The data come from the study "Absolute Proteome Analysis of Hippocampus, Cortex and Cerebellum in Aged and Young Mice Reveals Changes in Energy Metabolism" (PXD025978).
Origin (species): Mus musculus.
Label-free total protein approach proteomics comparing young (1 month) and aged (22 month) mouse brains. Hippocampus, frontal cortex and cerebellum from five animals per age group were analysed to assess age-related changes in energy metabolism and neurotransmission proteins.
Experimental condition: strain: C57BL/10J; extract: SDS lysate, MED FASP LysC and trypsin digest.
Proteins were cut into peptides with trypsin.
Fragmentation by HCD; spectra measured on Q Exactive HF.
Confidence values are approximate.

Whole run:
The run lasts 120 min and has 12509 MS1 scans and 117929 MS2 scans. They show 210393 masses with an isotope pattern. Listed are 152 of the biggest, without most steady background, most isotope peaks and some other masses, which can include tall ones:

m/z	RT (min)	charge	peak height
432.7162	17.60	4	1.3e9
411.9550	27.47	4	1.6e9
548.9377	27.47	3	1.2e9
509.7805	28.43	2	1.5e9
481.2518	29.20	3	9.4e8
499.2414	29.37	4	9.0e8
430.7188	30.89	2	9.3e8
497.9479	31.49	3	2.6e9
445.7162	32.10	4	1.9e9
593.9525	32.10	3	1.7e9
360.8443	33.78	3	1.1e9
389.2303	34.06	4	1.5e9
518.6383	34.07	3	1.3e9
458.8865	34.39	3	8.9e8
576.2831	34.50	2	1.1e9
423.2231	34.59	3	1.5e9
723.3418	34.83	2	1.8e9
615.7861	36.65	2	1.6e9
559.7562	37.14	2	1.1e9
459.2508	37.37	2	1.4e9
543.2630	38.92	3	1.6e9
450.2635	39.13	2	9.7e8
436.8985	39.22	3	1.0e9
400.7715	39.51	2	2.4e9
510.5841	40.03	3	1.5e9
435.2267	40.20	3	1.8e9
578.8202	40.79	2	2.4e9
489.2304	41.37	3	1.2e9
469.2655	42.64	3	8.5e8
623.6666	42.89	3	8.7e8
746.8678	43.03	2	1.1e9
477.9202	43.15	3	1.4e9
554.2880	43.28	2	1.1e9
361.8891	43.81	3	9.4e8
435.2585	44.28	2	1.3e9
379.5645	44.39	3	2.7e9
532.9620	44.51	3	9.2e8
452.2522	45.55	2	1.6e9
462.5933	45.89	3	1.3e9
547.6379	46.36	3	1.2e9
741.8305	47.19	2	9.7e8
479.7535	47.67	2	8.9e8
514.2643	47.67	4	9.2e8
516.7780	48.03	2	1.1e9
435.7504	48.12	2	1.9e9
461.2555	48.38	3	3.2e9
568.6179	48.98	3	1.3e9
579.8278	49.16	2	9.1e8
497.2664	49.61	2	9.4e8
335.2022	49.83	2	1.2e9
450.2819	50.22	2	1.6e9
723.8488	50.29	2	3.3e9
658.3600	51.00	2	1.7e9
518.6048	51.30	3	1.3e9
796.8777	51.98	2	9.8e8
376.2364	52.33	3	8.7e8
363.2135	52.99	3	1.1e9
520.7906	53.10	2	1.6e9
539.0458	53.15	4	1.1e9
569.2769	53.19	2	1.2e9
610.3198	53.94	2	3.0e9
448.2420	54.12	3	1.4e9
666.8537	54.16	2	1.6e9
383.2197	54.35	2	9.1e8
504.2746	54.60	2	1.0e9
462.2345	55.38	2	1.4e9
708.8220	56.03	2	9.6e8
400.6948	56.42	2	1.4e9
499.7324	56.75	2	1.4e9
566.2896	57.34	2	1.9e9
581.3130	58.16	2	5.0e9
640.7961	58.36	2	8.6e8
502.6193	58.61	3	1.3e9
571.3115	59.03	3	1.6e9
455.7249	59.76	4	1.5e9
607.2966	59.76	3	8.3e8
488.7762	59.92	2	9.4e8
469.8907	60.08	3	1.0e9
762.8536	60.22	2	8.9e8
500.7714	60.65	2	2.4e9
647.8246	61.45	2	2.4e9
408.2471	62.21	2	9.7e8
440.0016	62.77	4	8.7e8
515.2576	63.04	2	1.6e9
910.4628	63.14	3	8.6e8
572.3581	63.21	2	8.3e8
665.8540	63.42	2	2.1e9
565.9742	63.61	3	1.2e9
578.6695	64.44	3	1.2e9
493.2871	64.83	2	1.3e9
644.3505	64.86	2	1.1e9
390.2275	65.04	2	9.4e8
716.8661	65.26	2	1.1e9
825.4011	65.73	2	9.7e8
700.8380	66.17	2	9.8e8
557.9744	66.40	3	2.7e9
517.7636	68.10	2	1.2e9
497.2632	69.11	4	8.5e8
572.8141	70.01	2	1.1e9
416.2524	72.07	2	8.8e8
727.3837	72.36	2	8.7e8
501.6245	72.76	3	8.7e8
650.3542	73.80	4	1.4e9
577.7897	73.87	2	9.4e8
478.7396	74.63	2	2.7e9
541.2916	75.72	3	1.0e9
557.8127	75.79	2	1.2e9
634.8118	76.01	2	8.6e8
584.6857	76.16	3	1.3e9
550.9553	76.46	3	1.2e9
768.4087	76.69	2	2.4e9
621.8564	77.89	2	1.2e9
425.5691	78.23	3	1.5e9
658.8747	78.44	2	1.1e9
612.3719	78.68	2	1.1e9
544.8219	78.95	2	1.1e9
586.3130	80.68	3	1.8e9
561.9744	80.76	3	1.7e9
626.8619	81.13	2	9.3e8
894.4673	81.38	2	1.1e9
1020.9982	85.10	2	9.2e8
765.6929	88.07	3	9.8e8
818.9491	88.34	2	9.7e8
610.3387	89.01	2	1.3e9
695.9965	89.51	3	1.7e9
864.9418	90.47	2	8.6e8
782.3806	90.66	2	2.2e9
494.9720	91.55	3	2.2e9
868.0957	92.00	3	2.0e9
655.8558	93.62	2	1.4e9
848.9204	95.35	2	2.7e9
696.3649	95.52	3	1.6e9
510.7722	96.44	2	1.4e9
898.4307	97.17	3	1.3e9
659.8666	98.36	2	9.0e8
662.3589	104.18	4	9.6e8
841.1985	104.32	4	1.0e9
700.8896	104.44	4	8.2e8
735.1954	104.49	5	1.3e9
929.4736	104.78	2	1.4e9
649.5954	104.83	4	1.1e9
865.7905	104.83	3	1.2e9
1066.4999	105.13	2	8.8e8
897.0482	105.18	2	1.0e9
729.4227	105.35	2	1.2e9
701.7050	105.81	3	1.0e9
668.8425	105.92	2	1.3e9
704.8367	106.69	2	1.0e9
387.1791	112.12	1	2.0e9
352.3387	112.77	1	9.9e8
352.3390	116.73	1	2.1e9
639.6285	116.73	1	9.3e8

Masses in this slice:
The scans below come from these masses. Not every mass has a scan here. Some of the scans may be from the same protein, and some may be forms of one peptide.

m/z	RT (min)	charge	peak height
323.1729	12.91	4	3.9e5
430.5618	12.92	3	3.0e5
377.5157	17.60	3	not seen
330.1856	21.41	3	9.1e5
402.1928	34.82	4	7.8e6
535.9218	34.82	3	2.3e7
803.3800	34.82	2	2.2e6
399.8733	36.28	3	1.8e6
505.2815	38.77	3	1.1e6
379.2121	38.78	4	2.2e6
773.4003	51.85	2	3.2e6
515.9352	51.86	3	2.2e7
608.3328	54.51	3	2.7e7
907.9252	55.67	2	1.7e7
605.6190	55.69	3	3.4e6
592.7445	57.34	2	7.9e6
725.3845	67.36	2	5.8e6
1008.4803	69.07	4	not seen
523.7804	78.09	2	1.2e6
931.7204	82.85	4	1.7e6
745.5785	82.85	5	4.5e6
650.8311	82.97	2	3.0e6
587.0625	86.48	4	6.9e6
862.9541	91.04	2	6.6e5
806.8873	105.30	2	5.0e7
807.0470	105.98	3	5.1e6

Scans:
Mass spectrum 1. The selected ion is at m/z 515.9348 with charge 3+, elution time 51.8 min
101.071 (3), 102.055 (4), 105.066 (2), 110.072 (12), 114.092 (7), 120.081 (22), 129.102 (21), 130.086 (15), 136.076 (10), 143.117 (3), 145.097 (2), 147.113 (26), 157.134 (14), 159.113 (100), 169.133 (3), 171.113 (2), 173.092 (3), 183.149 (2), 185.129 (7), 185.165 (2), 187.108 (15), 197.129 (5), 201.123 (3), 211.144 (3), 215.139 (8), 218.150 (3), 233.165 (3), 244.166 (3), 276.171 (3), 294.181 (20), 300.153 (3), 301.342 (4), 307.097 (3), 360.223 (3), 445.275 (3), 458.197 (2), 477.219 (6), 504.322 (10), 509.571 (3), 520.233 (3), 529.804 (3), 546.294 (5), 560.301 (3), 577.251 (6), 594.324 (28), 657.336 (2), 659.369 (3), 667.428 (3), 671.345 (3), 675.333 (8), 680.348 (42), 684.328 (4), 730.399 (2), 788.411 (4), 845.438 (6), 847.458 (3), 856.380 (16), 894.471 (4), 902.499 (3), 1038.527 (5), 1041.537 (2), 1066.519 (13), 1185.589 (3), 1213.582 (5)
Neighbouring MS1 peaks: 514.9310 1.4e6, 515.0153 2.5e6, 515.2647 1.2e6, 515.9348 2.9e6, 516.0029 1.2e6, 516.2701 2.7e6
Hits:
* SVGDERPATEPLFK: confident, 99%
Source protein: Spectrin beta chain (Sptb, Q3UGX2)
Annotated peaks: 159.113: a2, 680.348: y12++, 594.324: y10++, 147.113: y1, 120.081: Imm-F, 129.102: y1-H2O, 294.181: y2, 187.108: b2, 130.086: y1-NH3, 504.322: y4, 102.055: Imm-E, 902.499: y8, 211.144: internal-PL, 276.171: y2-H2O, 671.345: y12-H2O++, 529.804: y9++, 173.092: internal-AT, 183.149: internal-PL-CO, 145.097: internal-AT-CO, 458.197: internal-GDER

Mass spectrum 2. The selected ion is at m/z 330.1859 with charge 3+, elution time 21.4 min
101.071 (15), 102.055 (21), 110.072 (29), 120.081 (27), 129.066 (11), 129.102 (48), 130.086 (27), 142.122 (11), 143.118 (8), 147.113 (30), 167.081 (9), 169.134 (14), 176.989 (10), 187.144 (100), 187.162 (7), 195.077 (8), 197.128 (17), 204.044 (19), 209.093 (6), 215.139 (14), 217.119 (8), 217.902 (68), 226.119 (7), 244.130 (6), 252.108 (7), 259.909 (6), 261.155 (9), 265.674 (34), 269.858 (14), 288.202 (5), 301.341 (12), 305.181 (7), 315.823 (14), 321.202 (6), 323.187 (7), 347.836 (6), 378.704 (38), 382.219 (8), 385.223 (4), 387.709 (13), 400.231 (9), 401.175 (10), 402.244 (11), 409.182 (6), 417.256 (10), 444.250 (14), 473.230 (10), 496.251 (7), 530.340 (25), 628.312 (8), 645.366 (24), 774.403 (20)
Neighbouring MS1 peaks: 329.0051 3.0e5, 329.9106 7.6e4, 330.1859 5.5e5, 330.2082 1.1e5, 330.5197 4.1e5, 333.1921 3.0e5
Hits:
* TIEDLRNK: confident, 99%
Source protein: Keratin, type I cytoskeletal 14 (KRT14, P02533, Homo sapiens) (or a close relative), a common contaminant
Annotated peaks: 187.144: a2, 129.102: y1-H2O, 378.704: y6-H2O++, 265.674: y4++, 147.113: y1, 130.086: y1-NH3, 530.340: y4, 645.366: y5, 102.055: Imm-E, 774.403: y6, 197.128: b2-H2O, 215.139: b2, 444.250: y7++, 387.709: y6++, 417.256: y3, 400.231: y3-NH3, 261.155: y2, 323.187: y5++, 244.130: y2-NH3

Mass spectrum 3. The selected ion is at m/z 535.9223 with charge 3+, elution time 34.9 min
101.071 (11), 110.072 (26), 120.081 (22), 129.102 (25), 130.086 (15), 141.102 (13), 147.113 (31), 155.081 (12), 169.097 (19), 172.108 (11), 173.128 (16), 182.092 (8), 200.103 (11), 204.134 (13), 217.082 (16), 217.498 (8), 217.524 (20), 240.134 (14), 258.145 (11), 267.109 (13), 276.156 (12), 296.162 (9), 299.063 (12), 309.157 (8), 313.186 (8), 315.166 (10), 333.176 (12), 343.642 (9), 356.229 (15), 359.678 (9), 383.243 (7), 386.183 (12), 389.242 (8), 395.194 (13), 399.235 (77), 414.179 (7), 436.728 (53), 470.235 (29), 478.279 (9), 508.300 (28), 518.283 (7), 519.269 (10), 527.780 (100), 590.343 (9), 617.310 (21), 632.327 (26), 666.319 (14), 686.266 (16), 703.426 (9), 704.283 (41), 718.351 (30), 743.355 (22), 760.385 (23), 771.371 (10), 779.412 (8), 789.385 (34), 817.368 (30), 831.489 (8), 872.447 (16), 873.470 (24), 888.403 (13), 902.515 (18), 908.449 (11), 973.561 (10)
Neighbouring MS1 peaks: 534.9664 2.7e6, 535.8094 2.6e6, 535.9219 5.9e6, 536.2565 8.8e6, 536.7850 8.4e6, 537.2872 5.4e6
Hits:
* DEDRTSLATFHEGK: confident, 99%
Source protein: WD repeat and FYVE domain-containing protein 1 (Wdfy1, E9Q4P1)
Annotated peaks: 704.283: b6, 789.385: y7, 147.113: y1, 817.368: b7, 718.351: y6, 470.235: y4, 110.072: Imm-H, 129.102: y1-H2O, 120.081: Imm-F, 217.082: a2, 686.266: b6-H2O, 130.086: y1-NH3, 888.403: b8, 395.194: y7++, 204.134: y2, 333.176: y3, 386.183: internal-TFH, 315.166: y3-H2O, 771.371: y7-H2O, 359.678: y6++, 343.642: b6-H2O++, 309.157: y5++, 414.179: internal-FHE
Probable second peptide in the scan: QALQNELEK [z=2] - 200.103: b2, 276.156: y2, 313.186: b3, 389.242: y3, 518.283: y4, 632.327: y5, 760.385: y6, 873.470: y7

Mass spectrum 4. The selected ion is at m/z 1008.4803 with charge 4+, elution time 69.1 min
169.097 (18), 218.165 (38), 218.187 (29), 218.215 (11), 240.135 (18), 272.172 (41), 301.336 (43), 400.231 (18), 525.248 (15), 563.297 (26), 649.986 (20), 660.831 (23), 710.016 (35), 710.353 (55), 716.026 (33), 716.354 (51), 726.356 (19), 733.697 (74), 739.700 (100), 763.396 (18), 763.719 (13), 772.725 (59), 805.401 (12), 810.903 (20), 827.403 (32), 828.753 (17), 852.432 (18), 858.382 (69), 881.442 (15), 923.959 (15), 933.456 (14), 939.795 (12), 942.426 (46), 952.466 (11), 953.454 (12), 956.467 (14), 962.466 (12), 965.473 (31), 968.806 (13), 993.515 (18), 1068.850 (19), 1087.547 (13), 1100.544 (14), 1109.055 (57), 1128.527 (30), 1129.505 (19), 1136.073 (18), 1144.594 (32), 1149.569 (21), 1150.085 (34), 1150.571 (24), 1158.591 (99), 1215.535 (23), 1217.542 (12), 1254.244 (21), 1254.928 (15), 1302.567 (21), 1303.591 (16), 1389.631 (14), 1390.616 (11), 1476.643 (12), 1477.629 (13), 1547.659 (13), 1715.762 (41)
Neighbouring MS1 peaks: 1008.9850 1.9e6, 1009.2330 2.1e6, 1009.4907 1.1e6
Hits: unknown

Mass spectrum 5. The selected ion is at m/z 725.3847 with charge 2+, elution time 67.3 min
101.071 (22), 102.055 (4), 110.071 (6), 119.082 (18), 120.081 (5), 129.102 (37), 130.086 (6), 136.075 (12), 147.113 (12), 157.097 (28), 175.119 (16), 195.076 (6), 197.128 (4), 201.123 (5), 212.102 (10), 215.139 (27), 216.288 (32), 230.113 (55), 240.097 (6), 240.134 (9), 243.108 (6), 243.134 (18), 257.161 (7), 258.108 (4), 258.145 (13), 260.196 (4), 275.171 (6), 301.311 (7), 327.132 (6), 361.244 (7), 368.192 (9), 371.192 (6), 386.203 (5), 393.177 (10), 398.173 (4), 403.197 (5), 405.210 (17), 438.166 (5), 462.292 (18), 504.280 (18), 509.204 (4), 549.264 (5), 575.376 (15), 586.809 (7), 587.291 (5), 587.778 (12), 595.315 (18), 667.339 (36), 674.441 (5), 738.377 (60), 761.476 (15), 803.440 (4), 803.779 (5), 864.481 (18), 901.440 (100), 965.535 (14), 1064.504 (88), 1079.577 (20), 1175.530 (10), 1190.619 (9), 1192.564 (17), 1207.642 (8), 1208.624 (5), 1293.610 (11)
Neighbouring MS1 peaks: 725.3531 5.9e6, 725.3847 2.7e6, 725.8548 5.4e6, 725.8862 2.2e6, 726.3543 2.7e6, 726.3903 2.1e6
Hits:
* LEQNTCSVITTLK: confident, 99%
Source protein: WD repeat and FYVE domain-containing protein 1 (Wdfy1, E9Q4P1)
Annotated peaks: 129.102: y1-H2O, 215.139: a2, 101.071: Imm-Q, 1079.577: y10, 864.481: y8, 595.315: y11-H2O++, 462.292: y4, 243.134: b2, 575.376: y5, 761.476: y7, 965.535: y9, 147.113: y1, 1207.642: y11, 361.244: y3, 371.192: b3, 130.086: y1-NH3, 674.441: y6, 260.196: y2, 102.055: Imm-E
Probable second peptide in the scan: GVTQYYAYVTER [z=2] - 157.097: b2, 175.119: y1, 258.145: b3, 386.203: b4, 405.210: y3, 504.280: y4, 549.264: b5, 667.339: y5, 738.377: y6, 901.440: y7, 1064.504: y8, 1192.564: y9, 1293.610: y10

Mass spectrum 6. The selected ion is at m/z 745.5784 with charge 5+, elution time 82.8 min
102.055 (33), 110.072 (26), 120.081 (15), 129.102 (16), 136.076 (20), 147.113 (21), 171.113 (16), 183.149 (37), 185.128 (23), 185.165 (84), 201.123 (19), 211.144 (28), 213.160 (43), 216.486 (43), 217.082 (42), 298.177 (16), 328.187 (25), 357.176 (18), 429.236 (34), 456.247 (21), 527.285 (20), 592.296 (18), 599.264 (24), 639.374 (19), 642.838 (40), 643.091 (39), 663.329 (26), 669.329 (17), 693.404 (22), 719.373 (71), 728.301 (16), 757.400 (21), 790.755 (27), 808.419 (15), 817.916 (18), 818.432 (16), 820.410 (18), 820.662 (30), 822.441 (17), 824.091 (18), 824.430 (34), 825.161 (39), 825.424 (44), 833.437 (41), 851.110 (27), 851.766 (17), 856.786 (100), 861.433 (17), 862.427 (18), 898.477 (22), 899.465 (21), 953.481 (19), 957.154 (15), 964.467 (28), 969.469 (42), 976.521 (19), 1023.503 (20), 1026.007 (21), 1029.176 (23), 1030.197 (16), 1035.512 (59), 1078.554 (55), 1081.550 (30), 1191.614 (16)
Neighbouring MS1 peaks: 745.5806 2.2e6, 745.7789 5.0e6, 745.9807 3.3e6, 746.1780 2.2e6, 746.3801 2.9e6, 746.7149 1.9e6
Hits:
* VLDTPLSEGDEPTTLPAQRDLGHTVQMEGYLGRK: probable, 90%
Source protein: Spectrin beta chain (Sptb, Q3UGX2)
Annotated peaks: 856.786: y23+++, 185.165: a2, 719.373: y19+++, 1078.554: y19++, 213.160: b2, 824.430: y22+++, 429.236: b4, 102.055: Imm-E, 1081.550: y9, 790.755: y21+++, 110.072: Imm-H, 328.187: b3, 599.264: internal-PLSEGD, 1029.176: y28+++, 693.404: y6, 147.113: y1, 136.076: Imm-Y, 953.481: y8, 639.374: b6, 822.441: y7, 129.102: y1-H2O, 298.177: internal-PLS, 957.154: y26+++
Probable second peptide in the scan: ADIGVAMGIAGSDVSK [z=2] - 357.176: b4, 456.247: b5, 527.285: b6, 592.296: y6, 663.329: y7, 833.437: y9, 899.465: b10, 1035.512: y11

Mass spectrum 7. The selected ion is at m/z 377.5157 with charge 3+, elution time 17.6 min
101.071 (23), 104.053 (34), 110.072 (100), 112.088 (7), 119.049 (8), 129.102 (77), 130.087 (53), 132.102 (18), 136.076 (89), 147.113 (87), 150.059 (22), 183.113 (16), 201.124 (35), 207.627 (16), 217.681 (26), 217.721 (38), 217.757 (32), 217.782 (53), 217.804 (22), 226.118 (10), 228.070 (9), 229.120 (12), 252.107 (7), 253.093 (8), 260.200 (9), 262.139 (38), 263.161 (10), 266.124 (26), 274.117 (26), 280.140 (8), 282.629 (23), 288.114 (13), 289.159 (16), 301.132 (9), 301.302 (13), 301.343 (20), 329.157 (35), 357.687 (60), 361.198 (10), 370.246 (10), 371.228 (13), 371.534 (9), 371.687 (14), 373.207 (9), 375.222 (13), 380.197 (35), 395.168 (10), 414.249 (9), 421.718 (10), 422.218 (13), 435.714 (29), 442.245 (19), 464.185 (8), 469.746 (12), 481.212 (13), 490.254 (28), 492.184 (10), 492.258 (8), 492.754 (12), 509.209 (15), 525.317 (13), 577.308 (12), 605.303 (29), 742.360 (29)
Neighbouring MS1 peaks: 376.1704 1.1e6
Hits:
* KAAADDGEEPK: possible, 55%
Source protein: DNA repair nuclease/redox regulator APEX1 (Apex1, P28352), if the peptide is right
Annotated peaks: 147.113: y1, 129.102: y1-H2O, 130.087: y1-NH3, 183.113: b2-NH3, 229.120: b5++, 395.168: y7++, 373.207: y3, 280.140: y5++

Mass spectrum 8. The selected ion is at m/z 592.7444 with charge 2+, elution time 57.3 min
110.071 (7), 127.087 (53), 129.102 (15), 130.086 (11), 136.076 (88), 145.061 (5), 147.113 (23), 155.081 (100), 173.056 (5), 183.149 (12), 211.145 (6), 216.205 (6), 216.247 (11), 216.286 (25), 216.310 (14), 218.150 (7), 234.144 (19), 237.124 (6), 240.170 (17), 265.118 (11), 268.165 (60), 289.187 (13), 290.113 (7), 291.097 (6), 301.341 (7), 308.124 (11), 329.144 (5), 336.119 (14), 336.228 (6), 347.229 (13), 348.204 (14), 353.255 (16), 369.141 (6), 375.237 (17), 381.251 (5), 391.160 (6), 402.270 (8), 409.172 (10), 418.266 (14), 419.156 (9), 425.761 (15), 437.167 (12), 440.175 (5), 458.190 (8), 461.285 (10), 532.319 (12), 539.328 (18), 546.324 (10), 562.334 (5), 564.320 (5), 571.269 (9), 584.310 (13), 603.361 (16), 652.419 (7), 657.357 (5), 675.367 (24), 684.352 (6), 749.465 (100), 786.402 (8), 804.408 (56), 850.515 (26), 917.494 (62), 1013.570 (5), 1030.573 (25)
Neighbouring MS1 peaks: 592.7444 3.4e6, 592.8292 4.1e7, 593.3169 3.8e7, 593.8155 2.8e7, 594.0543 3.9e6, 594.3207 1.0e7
Hits: unidentified
Several fragments fit a peptide of similar m/z: GPLLEEQALSK [z=2] - 147.113: y1, 155.081: b2, 234.144: y2, 268.165: b3, 347.229: y3, 381.251: b4, 418.266: y4, 546.324: y5, 675.367: y6, 804.408: y7, 917.494: y8, 1030.573: y9

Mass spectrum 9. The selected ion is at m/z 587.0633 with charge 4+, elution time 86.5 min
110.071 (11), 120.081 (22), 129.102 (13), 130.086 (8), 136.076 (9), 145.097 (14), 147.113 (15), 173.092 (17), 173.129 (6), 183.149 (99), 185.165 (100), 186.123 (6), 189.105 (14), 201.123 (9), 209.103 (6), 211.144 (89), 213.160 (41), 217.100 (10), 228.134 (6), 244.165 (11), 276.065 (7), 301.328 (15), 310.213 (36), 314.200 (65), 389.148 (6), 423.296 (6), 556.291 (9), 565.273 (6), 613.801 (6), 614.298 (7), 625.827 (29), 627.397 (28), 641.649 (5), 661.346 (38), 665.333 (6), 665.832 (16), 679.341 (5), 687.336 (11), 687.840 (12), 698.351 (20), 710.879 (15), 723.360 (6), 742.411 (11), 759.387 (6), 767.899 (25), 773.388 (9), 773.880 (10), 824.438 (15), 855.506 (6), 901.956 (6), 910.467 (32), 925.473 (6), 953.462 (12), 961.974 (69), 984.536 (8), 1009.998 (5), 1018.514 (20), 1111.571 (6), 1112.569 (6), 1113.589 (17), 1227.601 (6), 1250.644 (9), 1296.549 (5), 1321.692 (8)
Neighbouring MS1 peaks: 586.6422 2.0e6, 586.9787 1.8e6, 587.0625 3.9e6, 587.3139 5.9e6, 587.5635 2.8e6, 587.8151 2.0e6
Hits:
* PLVLCGDLNVAHEEIDLRNPK: confident, 99%
Source protein: DNA repair nuclease/redox regulator APEX1 (Apex1, P28352)
Annotated peaks: 185.165: internal-LV-CO, 183.149: a2, 211.144: b2, 961.974: y17++, 314.200: y5++, 213.160: internal-LV, 661.346: y11++, 310.213: b3, 910.467: y16++, 625.827: y10++, 627.397: y5, 767.899: y13++, 1018.514: y18++, 698.351: b7, 1113.589: y9, 710.879: y12++, 824.438: y14++, 147.113: y1, 189.105: internal-LC-CO, 129.102: y1-H2O, 953.462: y17-NH3++, 244.165: y2, 110.071: Imm-H, 742.411: y6, 217.100: internal-LC, 1250.644: y10, 1321.692: y11, 984.536: y8, 130.086: y1-NH3, 276.065: internal-CGD, 209.103: internal-AH, 389.148: internal-LCGD, 925.473: b9, 228.134: internal-LN, 423.296: b4, 855.506: y7, 901.956: y16-NH3++, 759.387: y13-NH3++, 679.341: y18+++, 641.649: y17+++, 1009.998: y18-NH3++

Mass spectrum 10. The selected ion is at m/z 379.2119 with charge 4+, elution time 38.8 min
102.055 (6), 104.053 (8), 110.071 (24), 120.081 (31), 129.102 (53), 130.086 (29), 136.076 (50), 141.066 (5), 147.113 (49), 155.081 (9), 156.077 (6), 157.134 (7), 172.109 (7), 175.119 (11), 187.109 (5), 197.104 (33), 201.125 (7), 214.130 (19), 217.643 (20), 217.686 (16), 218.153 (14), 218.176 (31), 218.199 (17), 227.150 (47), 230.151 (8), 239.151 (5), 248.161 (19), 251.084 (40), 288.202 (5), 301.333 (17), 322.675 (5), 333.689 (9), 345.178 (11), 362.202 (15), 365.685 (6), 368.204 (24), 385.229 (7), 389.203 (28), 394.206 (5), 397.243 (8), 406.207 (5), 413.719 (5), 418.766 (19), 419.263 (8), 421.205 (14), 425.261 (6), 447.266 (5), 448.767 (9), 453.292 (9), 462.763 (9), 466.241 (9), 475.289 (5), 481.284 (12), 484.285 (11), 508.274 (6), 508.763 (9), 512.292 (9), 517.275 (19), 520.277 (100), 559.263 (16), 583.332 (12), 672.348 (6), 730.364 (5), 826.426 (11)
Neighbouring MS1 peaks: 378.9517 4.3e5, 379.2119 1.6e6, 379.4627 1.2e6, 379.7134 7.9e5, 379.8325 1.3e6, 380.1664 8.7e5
Hits:
* GRPGIVRGMDLNTK: confident, 99%
Source protein: Low-density lipoprotein receptor-related protein 1B (Lrp1b, Q9JI18)
Annotated peaks: 520.277: b10++, 129.102: y1-H2O, 147.113: y1, 197.104: b2-NH3, 130.086: y1-NH3, 368.204: b4, 214.130: b2, 517.275: y9++, 248.161: y2, 362.202: y3, 481.284: b5, 345.178: y3-NH3, 462.763: b9++, 508.763: y9-NH3++, 453.292: a5, 230.151: y2-H2O, 104.053: Imm-M, 397.243: b8++, 508.274: y9-H2O++, 475.289: y4

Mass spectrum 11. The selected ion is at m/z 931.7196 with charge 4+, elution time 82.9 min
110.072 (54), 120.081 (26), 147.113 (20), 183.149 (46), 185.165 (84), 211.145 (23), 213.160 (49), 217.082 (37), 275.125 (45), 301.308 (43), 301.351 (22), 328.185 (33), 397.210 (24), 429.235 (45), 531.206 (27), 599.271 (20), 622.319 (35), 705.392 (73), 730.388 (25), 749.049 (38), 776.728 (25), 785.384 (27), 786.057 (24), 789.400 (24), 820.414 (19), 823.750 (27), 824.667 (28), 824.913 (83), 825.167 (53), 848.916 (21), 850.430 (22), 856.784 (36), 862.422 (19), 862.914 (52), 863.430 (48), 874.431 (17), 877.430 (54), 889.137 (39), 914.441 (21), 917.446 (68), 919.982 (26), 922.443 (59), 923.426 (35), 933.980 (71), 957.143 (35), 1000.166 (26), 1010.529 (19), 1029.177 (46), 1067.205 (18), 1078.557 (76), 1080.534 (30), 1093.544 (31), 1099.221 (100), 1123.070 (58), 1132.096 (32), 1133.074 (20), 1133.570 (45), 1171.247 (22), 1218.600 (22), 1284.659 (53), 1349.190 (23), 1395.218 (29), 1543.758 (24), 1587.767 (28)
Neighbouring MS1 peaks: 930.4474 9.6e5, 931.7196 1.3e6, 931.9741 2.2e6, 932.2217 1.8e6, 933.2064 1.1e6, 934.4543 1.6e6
Same neutral mass as scan 6, at another charge and at about the same time. Shared peaks include that scan's b2, b3, b4, y1, y19++, y23+++, y26+++ and y28+++.
Hits:
* VLDTPLSEGDEPTTLPAQRDLGHTVQMEGYLGRK: probable, 90%
Source protein: Spectrin beta chain (Sptb, Q3UGX2)
Annotated peaks: 1099.221: y30+++, 185.165: a2, 1078.557: y19++, 110.072: Imm-H, 1284.659: y23++, 213.160: b2, 1029.177: y28+++, 429.235: b4, 856.784: y23+++, 957.143: y26+++, 328.185: b3, 1000.166: y27+++, 1349.190: y24++, 1171.247: y32+++, 599.271: internal-PLSEGD, 147.113: y1

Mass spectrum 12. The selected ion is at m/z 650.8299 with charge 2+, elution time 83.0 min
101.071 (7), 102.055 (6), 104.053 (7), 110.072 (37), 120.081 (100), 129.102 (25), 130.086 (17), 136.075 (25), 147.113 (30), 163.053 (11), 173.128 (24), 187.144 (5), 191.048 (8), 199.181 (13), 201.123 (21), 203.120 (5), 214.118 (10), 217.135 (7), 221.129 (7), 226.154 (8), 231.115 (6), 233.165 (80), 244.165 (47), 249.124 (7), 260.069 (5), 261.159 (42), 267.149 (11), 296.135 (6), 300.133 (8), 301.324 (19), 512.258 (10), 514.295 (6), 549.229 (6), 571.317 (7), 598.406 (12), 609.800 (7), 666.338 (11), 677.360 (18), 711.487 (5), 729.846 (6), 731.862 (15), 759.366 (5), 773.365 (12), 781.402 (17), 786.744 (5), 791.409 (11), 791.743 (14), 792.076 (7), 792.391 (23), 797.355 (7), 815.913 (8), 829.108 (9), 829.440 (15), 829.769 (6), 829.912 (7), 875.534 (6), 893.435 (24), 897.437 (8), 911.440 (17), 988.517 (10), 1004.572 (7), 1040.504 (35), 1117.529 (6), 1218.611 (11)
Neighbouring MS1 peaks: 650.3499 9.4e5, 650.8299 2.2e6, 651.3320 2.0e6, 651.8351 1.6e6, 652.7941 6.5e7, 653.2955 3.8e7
Hits:
* LFFTDYGNVPK: confident, 99%
Source protein: Low-density lipoprotein receptor-related protein 1B (Lrp1b, Q9JI18)
Annotated peaks: 120.081: Imm-F, 233.165: a2, 244.165: y2, 261.159: b2, 1040.504: y9, 147.113: y1, 129.102: y1-H2O, 136.075: Imm-Y, 893.435: y8, 792.391: y7, 677.360: y6, 130.086: y1-NH3, 214.118: internal-NV, 226.154: y2-H2O, 249.124: internal-FT, 221.129: internal-FT-CO, 514.295: y5

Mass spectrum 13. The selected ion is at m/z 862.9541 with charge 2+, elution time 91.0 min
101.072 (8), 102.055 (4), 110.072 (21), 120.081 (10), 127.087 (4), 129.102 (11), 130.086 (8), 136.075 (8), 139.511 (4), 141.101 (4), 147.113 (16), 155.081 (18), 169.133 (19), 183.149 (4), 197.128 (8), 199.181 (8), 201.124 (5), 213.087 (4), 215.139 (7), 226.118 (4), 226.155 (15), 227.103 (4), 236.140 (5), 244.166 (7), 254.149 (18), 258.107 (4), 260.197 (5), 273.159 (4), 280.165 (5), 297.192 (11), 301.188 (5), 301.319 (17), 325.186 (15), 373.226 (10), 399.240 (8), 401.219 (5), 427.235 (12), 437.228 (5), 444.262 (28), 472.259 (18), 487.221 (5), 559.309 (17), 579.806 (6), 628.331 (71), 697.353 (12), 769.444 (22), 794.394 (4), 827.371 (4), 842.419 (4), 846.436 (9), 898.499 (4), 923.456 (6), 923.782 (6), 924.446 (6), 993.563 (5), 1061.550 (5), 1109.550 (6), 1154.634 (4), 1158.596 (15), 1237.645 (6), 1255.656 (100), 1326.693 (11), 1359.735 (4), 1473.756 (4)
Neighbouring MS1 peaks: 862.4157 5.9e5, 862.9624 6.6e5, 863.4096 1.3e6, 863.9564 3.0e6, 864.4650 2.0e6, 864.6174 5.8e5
Hits: no reliable match

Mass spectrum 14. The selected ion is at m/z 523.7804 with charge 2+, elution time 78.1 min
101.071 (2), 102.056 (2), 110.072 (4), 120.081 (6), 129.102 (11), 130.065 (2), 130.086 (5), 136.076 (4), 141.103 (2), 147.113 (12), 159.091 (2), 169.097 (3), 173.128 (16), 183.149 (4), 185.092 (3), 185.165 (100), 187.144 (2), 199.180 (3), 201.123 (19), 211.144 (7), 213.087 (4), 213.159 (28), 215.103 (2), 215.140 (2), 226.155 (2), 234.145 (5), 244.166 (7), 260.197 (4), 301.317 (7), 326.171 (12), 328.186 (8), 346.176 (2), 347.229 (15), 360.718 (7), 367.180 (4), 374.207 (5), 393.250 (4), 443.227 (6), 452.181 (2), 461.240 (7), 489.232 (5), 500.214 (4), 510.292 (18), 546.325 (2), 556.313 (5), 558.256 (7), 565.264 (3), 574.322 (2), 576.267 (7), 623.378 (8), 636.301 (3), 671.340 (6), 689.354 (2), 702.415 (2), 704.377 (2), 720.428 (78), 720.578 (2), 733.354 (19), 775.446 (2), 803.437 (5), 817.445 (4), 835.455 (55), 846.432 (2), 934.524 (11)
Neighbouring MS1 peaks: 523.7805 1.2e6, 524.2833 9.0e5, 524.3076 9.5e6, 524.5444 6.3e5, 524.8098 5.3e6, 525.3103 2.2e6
Hits:
* SLLPALCDSK: confident, 99%
Source protein: DNA repair nuclease/redox regulator APEX1 (Apex1, P28352)
Annotated peaks: 201.123: b2, 733.354: y7, 173.128: a2, 147.113: y1, 129.102: y1-H2O, 234.145: y2, 130.086: y1-NH3, 367.180: y7++, 393.250: b4-H2O, 636.301: y6, 565.264: y5, 452.181: y4, 846.432: y8

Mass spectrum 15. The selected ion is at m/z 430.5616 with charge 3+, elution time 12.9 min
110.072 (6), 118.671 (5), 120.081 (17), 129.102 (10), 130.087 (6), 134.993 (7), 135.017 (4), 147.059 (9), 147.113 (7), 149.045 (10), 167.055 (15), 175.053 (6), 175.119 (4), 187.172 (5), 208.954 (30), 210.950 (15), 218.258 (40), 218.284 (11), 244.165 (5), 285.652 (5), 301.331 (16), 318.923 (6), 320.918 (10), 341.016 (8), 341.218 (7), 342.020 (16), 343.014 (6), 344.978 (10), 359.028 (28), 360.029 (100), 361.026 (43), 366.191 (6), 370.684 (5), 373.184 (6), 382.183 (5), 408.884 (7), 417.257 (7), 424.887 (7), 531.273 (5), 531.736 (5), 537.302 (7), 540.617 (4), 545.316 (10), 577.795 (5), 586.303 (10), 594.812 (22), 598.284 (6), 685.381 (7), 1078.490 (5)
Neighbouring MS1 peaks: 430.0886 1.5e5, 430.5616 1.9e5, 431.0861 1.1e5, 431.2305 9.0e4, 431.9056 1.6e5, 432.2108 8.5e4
Hits:
* TDRPQFQNRK: confident, 99%
Source protein: Heterogeneous nuclear ribonucleoprotein U-like protein 1 (Hnrnpul1, Q8VDM6)
Annotated peaks: 594.812: y9++, 120.081: Imm-F, 545.316: y4, 129.102: y1-H2O, 586.303: y9-NH3++, 424.887: precursor-NH3+++, 537.302: y8++, 147.113: y1, 417.257: y3, 130.087: y1-NH3, 373.184: b3

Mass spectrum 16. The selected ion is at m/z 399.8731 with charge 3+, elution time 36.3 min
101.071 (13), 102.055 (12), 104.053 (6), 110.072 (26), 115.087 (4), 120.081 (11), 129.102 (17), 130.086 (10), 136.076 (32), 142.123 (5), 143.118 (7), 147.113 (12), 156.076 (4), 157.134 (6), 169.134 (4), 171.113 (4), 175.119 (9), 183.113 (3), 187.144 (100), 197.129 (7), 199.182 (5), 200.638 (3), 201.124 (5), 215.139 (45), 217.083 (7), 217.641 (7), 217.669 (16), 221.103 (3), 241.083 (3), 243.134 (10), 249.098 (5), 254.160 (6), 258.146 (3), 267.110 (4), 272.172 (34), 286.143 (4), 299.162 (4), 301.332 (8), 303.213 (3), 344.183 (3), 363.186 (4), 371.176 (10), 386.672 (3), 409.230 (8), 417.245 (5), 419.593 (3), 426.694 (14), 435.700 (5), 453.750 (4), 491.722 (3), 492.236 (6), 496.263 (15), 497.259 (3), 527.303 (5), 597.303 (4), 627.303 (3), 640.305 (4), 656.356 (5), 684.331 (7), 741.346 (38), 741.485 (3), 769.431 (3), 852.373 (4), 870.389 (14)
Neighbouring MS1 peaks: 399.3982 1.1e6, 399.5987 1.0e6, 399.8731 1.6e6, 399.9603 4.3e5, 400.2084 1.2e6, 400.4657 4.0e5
Hits:
* TLLEGGMSHPR: confident, 99%
Source protein: Low-density lipoprotein receptor-related protein 1B (Lrp1b, Q9JI18)
Annotated peaks: 187.144: a2, 215.139: b2, 741.346: y7, 272.172: y2, 110.072: Imm-H, 496.263: y4, 870.389: y8, 426.694: y8-H2O++, 102.055: Imm-E, 243.134: internal-LE, 371.176: y7++, 175.119: y1, 409.230: y3, 684.331: y6, 197.129: b2-H2O, 492.236: y9++, 104.053: Imm-M, 254.160: y2-H2O, 435.700: y8++, 852.373: y8-H2O, 627.303: y5

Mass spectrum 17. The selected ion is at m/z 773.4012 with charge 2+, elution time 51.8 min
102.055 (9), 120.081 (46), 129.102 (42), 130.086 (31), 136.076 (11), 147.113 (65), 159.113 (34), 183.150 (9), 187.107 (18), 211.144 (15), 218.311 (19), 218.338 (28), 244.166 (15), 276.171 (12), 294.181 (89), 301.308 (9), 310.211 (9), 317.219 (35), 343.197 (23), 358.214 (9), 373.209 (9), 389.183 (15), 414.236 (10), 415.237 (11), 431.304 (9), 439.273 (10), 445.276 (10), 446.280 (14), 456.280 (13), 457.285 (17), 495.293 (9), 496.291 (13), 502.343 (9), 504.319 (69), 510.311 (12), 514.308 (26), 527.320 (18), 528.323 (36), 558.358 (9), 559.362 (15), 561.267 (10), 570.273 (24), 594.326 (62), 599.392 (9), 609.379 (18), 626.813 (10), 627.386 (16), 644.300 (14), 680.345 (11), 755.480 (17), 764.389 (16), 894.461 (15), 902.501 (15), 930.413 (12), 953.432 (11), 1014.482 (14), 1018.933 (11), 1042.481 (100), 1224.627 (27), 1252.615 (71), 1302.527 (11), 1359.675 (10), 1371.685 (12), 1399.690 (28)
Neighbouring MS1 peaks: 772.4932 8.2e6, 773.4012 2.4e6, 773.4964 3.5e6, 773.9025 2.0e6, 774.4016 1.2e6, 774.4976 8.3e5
The same neutral mass as scan 1, at another charge and at about the same time. Recurring here: scan 1's b2, y1, y2, y4, y8, y10++ and y12++.
Hits:
* SVGDERPATEPLFK: confident, 99%
Source protein: Spectrin beta chain (Sptb, Q3UGX2)
Annotated peaks: 1042.481: b10, 294.181: y2, 1252.615: b12, 504.319: y4, 147.113: y1, 594.326: y10++, 120.081: Imm-F, 129.102: y1-H2O, 159.113: a2, 130.086: y1-NH3, 1399.690: b13, 1224.627: a12, 570.273: b11++, 187.107: b2, 764.389: precursor-H2O++, 211.144: internal-PL, 902.501: y8, 1014.482: a10, 644.300: b6, 1371.685: a13, 276.171: y2-H2O, 680.345: y12++, 626.813: b12++, 561.267: b11-H2O++, 102.055: Imm-E, 183.150: internal-PL-CO, 358.214: internal-PLF

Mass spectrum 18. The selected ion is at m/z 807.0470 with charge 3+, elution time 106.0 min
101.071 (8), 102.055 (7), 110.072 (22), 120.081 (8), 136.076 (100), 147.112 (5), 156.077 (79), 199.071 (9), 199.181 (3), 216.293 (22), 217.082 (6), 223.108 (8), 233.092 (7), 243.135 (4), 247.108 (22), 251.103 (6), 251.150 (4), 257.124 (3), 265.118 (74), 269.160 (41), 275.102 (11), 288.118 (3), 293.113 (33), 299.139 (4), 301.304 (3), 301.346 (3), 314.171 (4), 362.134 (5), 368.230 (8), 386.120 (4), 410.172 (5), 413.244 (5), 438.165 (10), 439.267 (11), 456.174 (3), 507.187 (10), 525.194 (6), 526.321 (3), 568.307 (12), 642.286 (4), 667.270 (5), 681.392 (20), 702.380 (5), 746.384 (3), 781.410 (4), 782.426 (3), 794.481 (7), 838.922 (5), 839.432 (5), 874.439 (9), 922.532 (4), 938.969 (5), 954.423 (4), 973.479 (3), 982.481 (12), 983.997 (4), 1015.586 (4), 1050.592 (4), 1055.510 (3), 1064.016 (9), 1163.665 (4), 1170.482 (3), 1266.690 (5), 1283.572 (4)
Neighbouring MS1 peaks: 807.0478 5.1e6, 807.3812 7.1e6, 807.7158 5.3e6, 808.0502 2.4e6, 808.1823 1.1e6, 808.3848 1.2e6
Hits: no reliable match

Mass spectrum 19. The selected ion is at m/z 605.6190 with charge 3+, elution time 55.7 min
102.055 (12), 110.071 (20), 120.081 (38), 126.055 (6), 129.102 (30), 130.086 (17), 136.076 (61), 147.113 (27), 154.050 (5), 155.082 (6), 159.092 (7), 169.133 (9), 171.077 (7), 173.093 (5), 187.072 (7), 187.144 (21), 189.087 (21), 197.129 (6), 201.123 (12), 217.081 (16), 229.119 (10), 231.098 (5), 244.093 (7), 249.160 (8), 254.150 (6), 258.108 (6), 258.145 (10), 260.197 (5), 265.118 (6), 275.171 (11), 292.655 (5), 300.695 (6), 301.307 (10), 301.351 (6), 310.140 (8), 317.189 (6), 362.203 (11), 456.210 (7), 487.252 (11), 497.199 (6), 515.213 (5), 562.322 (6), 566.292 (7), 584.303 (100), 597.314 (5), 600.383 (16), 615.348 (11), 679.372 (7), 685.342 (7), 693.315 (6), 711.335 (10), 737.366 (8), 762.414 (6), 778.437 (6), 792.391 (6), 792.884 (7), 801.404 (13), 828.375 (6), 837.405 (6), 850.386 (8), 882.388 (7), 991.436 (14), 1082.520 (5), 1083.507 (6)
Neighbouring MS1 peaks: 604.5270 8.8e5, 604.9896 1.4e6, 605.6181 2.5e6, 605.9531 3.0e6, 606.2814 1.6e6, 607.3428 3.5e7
Hits:
* EAAGEGPVLYEDPPDQK: confident, 99%
Source protein: DNA repair nuclease/redox regulator APEX1 (Apex1, P28352)
Annotated peaks: 584.303: y5, 136.076: Imm-Y, 129.102: y1-H2O, 147.113: y1, 130.086: y1-NH3, 991.436: y8, 102.055: a1, 487.252: y4, 275.171: y2, 258.145: y2-NH3, 711.335: b8, 169.133: internal-PV-CO, 310.140: internal-DPP, 566.292: y5-H2O, 187.072: internal-GE, 244.093: internal-DQ, 497.199: b6-H2O, 197.129: internal-PV, 693.315: b8-H2O, 254.150: internal-GPV, 155.082: internal-GP, 828.375: y7, 258.108: internal-AGE, 173.093: a2, 292.655: y5++, 515.213: b6

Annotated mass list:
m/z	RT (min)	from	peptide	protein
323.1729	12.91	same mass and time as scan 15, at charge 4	TDRPQFQNRK	Hnrnpul1
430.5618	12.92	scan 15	TDRPQFQNRK	Hnrnpul1
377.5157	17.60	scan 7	KAAADDGEEPK (uncertain)	Apex1, if the peptide is right
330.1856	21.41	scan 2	TIEDLRNK	KRT14 of Homo sapiens (or a close relative), a contaminant
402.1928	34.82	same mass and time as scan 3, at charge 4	DEDRTSLATFHEGK	Wdfy1
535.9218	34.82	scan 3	DEDRTSLATFHEGK	Wdfy1
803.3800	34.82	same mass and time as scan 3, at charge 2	DEDRTSLATFHEGK	Wdfy1
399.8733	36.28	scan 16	TLLEGGMSHPR	Lrp1b
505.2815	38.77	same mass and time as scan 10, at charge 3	GRPGIVRGMDLNTK	Lrp1b
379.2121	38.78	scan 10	GRPGIVRGMDLNTK	Lrp1b
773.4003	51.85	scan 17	SVGDERPATEPLFK	Sptb
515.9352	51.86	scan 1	SVGDERPATEPLFK	Sptb
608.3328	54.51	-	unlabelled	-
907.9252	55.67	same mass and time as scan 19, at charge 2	EAAGEGPVLYEDPPDQK	Apex1
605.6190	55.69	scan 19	EAAGEGPVLYEDPPDQK	Apex1
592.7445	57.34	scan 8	unlabelled	-
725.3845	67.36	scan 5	LEQNTCSVITTLK	Wdfy1
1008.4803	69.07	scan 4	unlabelled	-
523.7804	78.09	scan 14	SLLPALCDSK	Apex1
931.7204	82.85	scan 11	VLDTPLSEGDEPTTLPAQRDLGHTVQMEGYLGRK	Sptb
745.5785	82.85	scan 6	VLDTPLSEGDEPTTLPAQRDLGHTVQMEGYLGRK	Sptb
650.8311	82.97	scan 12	LFFTDYGNVPK	Lrp1b
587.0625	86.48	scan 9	PLVLCGDLNVAHEEIDLRNPK	Apex1
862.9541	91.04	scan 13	unlabelled	-
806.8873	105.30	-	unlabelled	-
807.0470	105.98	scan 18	unlabelled	-

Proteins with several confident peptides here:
- Scans 1, 6, 11 and 17: 2 peptides of Spectrin beta chain (Sptb, Q3UGX2). These scans cover residues 2142-2189 of its 2329 residues.
- Scans 3 and 5: 2 peptides of WD repeat and FYVE domain-containing protein 1 (Wdfy1, E9Q4P1). These scans cover residues 184-196 and 353-366 of its 410 residues.
- Scans 9, 14 and 19: 3 peptides of DNA repair nuclease/redox regulator APEX1 (Apex1, P28352). These scans cover residues 35-51, 203-223 and 289-298 of its 317 residues. Scan 7 may belong here too.
- Scans 10, 12 and 16: 3 peptides of Low-density lipoprotein receptor-related protein 1B (Lrp1b, Q9JI18). These scans cover residues 340-350, 530-543 and 638-648 of its 4599 residues.